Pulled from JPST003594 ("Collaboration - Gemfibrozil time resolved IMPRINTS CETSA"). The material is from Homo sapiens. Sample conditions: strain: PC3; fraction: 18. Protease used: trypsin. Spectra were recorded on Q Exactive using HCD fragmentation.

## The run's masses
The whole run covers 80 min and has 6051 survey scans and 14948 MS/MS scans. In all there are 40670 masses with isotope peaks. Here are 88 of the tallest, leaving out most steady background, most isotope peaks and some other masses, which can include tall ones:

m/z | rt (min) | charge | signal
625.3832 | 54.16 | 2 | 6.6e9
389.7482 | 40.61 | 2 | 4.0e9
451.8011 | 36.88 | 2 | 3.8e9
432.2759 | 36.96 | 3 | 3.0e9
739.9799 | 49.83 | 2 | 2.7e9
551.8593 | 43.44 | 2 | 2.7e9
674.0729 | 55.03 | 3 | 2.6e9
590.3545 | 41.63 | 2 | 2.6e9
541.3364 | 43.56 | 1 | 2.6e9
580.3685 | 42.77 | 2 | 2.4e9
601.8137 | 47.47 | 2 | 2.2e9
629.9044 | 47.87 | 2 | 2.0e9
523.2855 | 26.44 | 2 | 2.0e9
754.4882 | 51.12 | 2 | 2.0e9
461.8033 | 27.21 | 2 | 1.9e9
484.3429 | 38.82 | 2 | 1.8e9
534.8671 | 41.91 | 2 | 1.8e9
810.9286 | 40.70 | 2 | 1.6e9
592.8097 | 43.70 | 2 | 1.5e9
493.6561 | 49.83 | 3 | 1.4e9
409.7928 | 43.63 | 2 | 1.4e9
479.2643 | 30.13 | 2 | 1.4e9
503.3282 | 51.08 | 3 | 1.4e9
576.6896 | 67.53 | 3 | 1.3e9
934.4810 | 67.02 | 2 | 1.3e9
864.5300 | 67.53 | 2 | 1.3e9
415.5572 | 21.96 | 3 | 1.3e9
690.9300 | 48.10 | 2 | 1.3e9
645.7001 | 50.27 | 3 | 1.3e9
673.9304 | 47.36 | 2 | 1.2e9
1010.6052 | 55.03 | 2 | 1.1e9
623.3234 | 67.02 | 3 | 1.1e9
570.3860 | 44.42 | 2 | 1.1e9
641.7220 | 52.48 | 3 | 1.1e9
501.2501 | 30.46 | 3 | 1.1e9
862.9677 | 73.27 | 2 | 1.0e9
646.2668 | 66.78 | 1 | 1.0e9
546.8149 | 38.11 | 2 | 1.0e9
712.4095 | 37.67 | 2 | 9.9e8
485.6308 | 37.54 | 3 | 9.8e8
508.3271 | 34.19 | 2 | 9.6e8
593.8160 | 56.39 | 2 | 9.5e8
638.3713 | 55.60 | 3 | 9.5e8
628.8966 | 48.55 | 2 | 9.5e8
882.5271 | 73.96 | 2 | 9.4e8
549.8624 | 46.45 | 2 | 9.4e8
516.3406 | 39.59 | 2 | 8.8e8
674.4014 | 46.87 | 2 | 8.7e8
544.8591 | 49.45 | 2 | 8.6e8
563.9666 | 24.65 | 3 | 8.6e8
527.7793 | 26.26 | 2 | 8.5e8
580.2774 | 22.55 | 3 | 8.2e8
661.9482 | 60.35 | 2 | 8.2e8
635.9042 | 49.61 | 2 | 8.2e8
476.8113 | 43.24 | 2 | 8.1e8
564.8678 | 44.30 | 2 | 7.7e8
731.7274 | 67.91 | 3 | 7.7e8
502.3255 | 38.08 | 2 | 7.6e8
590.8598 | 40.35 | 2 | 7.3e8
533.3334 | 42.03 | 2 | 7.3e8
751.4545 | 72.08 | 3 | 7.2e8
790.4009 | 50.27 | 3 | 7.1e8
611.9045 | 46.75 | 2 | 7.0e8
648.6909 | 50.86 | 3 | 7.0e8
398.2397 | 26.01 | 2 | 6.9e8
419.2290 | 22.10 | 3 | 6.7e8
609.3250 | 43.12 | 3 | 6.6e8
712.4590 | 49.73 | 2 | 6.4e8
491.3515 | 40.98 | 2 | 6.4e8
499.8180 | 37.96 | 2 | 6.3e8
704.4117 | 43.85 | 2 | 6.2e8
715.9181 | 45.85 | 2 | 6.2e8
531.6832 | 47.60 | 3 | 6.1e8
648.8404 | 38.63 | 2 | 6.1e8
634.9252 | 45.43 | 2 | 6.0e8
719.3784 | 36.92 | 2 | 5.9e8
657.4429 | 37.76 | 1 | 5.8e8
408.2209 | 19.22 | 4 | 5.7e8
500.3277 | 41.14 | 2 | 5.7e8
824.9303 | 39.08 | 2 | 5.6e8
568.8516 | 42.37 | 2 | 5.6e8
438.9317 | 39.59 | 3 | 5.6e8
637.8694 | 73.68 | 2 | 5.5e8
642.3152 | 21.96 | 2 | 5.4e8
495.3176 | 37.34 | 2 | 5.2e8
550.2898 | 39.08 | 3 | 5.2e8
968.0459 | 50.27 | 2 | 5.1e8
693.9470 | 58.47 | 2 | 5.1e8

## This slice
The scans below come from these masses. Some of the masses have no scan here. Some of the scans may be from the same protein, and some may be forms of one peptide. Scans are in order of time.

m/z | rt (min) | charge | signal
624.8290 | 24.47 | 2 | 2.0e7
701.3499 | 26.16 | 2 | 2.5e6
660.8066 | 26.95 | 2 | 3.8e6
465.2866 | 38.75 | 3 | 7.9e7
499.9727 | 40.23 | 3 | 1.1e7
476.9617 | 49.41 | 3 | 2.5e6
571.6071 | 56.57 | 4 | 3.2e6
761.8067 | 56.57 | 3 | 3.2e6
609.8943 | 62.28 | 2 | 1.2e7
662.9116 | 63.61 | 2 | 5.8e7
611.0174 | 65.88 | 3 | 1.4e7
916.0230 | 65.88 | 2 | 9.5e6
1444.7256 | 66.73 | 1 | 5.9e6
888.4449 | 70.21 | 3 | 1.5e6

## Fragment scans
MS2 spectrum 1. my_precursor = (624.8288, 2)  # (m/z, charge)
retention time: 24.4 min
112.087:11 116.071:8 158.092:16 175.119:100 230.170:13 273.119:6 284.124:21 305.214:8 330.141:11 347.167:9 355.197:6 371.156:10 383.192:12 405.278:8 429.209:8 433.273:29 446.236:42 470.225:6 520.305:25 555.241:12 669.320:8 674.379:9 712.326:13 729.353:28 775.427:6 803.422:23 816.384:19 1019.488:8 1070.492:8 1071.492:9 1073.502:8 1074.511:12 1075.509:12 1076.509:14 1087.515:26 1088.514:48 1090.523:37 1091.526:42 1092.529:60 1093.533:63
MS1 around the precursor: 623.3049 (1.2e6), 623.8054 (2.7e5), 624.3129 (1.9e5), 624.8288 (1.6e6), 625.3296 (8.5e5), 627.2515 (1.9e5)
What each peak is:
175.119 y1
347.167 y3
446.236 y4
729.353 y7
816.384 y8
433.273 b1
520.305 b2
674.379 b4
803.422 b5
158.092 y1-17
273.119 y2-17
330.141 y3-17
429.209 y4-17
712.326 y7-17
405.278 a1
775.427 a5
284.124 int(PGE)
371.156 int(SPGE)
383.192 int(PGEV)
555.241 int(PGEVGD)
112.087 immonium R-17
305.214 intact tag
First choice: (tmtpro)-QSPGEVGDR 0.99
Protein: Phostensin (PPP1R18, Q6NYC8)

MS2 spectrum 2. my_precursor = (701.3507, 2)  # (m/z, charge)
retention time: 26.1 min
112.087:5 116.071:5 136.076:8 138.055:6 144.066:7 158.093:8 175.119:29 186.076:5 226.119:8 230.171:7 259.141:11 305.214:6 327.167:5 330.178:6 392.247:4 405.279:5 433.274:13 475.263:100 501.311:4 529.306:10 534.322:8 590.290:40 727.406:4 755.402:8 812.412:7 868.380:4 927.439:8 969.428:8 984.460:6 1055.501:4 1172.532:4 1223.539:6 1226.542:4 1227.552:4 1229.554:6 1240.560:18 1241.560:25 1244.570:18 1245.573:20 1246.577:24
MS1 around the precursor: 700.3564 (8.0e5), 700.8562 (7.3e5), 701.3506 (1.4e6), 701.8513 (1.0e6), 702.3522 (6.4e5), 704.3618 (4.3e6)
What each peak is:
175.119 y1
475.263 y5
590.290 y6
868.380 y8
969.428 y9
433.274 b1
534.322 b2
812.412 b4
927.439 b5
984.460 b6
1055.501 b7
158.093 y1-17
259.141 y2-17
330.178 y3-17
405.279 a1
112.087 immonium R-17
136.076 immonium Y
305.214 intact tag
First choice: (tmtpro)-QTYDDGAATR 0.99
Protein: Zinc finger CCCH domain-containing protein 14 (ZC3H14, Q6PJT7)

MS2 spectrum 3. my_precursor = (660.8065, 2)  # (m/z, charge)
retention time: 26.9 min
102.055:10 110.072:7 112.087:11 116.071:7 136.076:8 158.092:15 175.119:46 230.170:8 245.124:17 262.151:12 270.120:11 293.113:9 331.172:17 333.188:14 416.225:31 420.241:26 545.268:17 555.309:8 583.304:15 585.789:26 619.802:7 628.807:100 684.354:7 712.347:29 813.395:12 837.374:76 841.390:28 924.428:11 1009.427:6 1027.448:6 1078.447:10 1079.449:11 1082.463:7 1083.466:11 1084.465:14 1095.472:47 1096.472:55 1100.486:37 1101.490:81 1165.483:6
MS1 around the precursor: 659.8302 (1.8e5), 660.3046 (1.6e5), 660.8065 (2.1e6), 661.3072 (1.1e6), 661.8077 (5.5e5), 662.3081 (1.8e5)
What each peak is:
175.119 y1
262.151 y2
333.188 y3
420.241 b1
583.304 b2
712.347 b3
841.390 b4
158.092 y1-17
245.124 y2-17
416.225 y4-64
545.268 y5-64
837.374 y7-64
924.428 b5-64
555.309 a2
684.354 a3
813.395 a4
628.807 p-64^2
102.055 immonium E
112.087 immonium R-17
136.076 immonium Y
First choice: (tmtpro)-DYEEM(ox)ASR 0.99
Protein: Protein PML (PML, P29590)

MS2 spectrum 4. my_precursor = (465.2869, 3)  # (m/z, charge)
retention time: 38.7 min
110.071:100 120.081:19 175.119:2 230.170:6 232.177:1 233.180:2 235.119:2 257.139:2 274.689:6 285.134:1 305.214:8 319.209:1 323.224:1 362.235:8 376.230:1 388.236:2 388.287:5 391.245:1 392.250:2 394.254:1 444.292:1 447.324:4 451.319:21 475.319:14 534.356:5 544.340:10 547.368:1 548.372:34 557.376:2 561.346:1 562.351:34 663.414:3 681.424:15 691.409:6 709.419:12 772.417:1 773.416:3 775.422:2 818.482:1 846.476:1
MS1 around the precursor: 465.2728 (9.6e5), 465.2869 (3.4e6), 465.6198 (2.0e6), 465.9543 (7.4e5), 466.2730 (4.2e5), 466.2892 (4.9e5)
What each peak is:
451.319 y1
548.372 y2
274.689 y2^2
362.235 b1
475.319 b2
562.351 b3
709.419 b4
846.476 b5
544.340 b3-18
691.409 b4-18
447.324 a2
534.356 a3
681.424 a4
818.482 a5
235.119 int(HP)
257.139 int(FH-28)
285.134 int(FH)
110.071 immonium H
120.081 immonium F
305.214 intact tag
First choice: (tmtpro)-GLSFHPK(tmtpro) 0.99
Protein: Coatomer subunit alpha (COPA, P53621)

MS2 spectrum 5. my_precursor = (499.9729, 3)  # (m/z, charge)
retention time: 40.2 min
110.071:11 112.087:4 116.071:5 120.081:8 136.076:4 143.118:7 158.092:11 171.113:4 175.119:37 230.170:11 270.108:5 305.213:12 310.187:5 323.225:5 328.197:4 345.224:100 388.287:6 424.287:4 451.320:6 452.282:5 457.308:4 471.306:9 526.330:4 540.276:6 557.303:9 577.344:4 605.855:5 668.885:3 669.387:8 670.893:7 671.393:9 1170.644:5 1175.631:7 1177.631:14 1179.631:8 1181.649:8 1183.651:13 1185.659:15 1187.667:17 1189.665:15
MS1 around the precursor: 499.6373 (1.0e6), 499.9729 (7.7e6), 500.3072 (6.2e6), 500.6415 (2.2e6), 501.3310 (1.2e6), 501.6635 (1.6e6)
What each peak is:
175.119 y1
345.224 y3
557.303 y5
452.282 b1
471.306 b3^2
577.344 b5^2
605.855 b6^2
158.092 y1-17
328.197 y3-17
540.276 y5-17
424.287 a1
143.118 int(GL-28)
171.113 int(GL)
270.108 int(PDG)
112.087 immonium R-17
120.081 immonium F
305.213 intact tag
First choice: (tmtpro)-FGK(tmtpro)PDGLR 0.99
Protein: Palmitoyltransferase ZDHHC5 (ZDHHC5, Q9C0B5)

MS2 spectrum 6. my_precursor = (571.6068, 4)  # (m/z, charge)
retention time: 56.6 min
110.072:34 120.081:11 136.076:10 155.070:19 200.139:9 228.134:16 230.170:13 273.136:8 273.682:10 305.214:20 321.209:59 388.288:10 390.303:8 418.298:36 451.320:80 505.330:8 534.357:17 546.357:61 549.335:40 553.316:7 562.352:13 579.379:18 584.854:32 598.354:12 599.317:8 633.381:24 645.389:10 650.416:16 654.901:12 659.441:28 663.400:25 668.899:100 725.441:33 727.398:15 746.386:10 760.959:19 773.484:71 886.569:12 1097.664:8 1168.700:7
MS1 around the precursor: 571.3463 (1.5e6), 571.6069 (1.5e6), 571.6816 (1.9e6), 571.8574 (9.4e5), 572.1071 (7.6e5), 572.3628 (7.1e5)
What each peak is:
451.320 y1
579.379 y2
650.416 y3
1097.664 b7
549.335 b7^2
1168.700 b8
584.854 b8^2
633.381 b9^2
668.899 b10^2
725.441 b11^2
760.959 b12^2
321.209 b3-18^2
305.214 intact tag
First choice: (tmtpro)-TRPPIIDAPALALAQK(tmtpro) 0.99
Protein: Multifunctional protein CAD (CAD, P27708)

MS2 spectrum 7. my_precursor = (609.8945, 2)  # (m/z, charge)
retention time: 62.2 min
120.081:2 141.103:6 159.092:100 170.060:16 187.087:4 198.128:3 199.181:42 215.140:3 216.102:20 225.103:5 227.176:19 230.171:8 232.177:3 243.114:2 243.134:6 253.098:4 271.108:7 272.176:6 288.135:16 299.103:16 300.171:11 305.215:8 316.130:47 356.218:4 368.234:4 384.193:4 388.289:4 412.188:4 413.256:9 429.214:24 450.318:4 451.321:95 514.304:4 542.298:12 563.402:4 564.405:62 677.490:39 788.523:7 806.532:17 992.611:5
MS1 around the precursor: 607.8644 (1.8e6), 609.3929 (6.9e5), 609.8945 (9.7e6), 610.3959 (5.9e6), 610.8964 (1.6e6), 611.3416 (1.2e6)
What each peak is:
451.321 y1
564.405 y2
677.490 y3
806.532 y4
992.611 y5
227.176 b2
413.256 b3
542.298 b4
788.523 y4-18
199.181 a2
514.304 a4
215.140 int(EL-28)
243.134 int(EL)
272.176 int(IW-28)
288.135 int(WE-28)
300.171 int(IW)
316.130 int(WE)
356.218 int(ELI)
429.214 int(IWE)
159.092 immonium W
305.215 intact tag
First choice: IIWELIK(tmtpro) 0.99
Protein: Isocitrate dehydrogenase [NADP] cytoplasmic (IDH1, O75874)

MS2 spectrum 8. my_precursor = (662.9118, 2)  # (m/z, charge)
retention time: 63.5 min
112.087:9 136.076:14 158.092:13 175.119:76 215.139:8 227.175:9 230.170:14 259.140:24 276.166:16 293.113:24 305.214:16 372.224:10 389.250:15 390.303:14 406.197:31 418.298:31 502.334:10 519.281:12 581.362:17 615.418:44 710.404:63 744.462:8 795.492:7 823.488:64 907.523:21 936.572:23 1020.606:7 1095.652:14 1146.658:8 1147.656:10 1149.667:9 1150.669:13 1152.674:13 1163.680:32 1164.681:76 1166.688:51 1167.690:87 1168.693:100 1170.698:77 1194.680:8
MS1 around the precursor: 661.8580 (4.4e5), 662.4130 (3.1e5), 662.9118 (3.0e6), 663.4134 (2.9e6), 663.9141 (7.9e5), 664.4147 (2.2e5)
What each peak is:
175.119 y1
276.166 y2
389.250 y3
502.334 y4
615.418 y5
744.462 y6
907.523 y7
418.298 b1
581.362 b2
710.404 b3
823.488 b4
936.572 b5
158.092 y1-17
259.140 y2-17
372.224 y3-17
390.303 a1
795.492 a4
215.139 int(IT)
227.175 int(LI)
293.113 int(YE)
406.197 int(YEL)
519.281 int(YELI)
112.087 immonium R-17
136.076 immonium Y
305.214 intact tag
First choice: (tmtpro)-LYELIITR 0.99
Protein: Calpain-1 catalytic subunit (CAPN1, P07384)

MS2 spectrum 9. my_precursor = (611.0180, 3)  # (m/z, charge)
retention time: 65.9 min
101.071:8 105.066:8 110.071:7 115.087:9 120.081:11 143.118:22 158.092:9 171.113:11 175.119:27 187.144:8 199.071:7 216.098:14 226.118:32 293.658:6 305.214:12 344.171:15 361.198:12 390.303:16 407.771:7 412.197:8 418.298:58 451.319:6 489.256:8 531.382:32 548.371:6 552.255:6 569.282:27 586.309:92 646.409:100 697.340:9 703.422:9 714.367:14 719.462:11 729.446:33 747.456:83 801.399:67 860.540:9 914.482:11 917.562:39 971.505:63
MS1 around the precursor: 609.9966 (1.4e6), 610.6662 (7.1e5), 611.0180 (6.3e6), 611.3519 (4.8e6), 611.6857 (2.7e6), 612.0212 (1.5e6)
What each peak is:
175.119 y1
361.198 y2
489.256 y3
586.309 y4
293.658 y4^2
714.367 y5
801.399 y6
914.482 y7
971.505 y8
418.298 b1
531.382 b2
646.409 b3
747.456 b4
860.540 b5
917.562 b6
158.092 y1-17
344.171 y2-17
569.282 y4-17
697.340 y5-17
729.446 b4-18
390.303 a1
719.462 a4
143.118 int(IG-28)
171.113 int(IG)
216.098 int(SQ)
226.118 int(QP)
412.197 int(PQW)
101.071 immonium Q
305.214 intact tag
First choice: (tmtpro)-LLDTIGISQPQWR 0.99
Protein: Multifunctional protein CAD (CAD, P27708)

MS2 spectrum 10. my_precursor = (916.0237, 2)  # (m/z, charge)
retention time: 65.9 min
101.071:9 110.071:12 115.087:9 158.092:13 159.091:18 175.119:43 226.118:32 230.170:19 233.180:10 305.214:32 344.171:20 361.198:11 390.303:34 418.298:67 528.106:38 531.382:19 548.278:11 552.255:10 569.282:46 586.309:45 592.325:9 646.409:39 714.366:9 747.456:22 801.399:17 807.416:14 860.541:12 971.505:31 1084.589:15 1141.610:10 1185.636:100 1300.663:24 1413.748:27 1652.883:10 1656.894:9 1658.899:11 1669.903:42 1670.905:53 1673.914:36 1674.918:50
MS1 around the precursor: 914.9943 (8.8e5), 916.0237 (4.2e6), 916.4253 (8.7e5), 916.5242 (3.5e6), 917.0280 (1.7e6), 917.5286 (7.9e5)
Same neutral mass as scan 9, at another charge and at about the same time. The peaks in common include that scan's b4, b5, y1, y2, y4, y5, y6 and y8.
What each peak is:
175.119 y1
361.198 y2
586.309 y4
714.366 y5
801.399 y6
971.505 y8
1084.589 y9
1185.636 y10
1300.663 y11
1413.748 y12
418.298 b1
531.382 b2
646.409 b3
747.456 b4
860.541 b5
158.092 y1-17
344.171 y2-17
569.282 y4-17
390.303 a1
226.118 int(QP)
101.071 immonium Q
159.091 immonium W
305.214 intact tag
First choice: (tmtpro)-LLDTIGISQPQWR 0.99
Protein: Multifunctional protein CAD (CAD, P27708)

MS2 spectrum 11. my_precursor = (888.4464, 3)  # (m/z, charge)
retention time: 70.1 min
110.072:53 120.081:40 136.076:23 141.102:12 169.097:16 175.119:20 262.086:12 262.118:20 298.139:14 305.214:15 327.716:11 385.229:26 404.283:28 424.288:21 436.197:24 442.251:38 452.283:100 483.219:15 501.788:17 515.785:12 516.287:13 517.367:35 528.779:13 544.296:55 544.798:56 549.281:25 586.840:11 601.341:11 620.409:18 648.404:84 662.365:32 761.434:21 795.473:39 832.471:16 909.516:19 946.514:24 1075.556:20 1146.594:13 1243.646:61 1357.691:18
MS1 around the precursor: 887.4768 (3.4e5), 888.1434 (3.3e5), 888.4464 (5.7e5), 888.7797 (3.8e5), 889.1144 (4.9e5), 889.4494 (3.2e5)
What each peak is:
175.119 y1
436.197 y3
549.281 y4
662.365 y5
761.434 y6
832.471 y7
946.514 y8
1075.556 y9
1146.594 y10
1243.646 y11
1357.691 y12
452.283 b1
648.404 b3
795.473 b4
909.516 b5
424.288 a1
620.409 a3
141.102 int(PA-28)
169.097 int(PA)
262.086 int(NM(ox))
262.118 int(FN)
298.139 int(PAE)
483.219 int(PAENA)
120.081 immonium F
136.076 immonium Y
305.214 intact tag
First choice: (tmtpro)-FPVFNM(ox)SYNPAENAVLLC(cam)TR 0.99
Protein: Coatomer subunit alpha (COPA, P53621)

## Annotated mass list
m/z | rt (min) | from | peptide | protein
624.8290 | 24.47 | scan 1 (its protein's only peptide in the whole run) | (tmtpro)-QSPGEVGDR | PPP1R18 (rests on one peptide)
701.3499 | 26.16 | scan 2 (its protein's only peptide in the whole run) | (tmtpro)-QTYDDGAATR | ZC3H14 (rests on one peptide)
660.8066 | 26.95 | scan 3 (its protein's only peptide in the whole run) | (tmtpro)-DYEEM(ox)ASR | PML (rests on one peptide)
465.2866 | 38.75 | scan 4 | (tmtpro)-GLSFHPK(tmtpro) | COPA
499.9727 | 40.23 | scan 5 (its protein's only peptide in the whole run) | (tmtpro)-FGK(tmtpro)PDGLR | ZDHHC5 (rests on one peptide)
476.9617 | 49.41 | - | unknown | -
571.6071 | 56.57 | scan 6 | (tmtpro)-TRPPIIDAPALALAQK(tmtpro) | CAD
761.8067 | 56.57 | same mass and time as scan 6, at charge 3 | (tmtpro)-TRPPIIDAPALALAQK(tmtpro) | CAD
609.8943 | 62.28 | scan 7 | IIWELIK(tmtpro) | IDH1
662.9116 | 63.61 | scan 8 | (tmtpro)-LYELIITR | CAPN1
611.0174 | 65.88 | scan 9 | (tmtpro)-LLDTIGISQPQWR | CAD
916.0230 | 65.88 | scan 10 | (tmtpro)-LLDTIGISQPQWR | CAD
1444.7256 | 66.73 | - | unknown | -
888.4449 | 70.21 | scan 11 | (tmtpro)-FPVFNM(ox)SYNPAENAVLLC(cam)TR | COPA

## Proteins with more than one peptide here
- Scans 4 and 11: 2 peptides of Coatomer subunit alpha (COPA, P53621). These scans cover residues 14-20 and 363-382 of its 1224 residues.
- Scans 6, 9 and 10: 2 peptides of Multifunctional protein CAD (CAD, P27708). These scans cover residues 1054-1066 and 1506-1521 of its 2225 residues.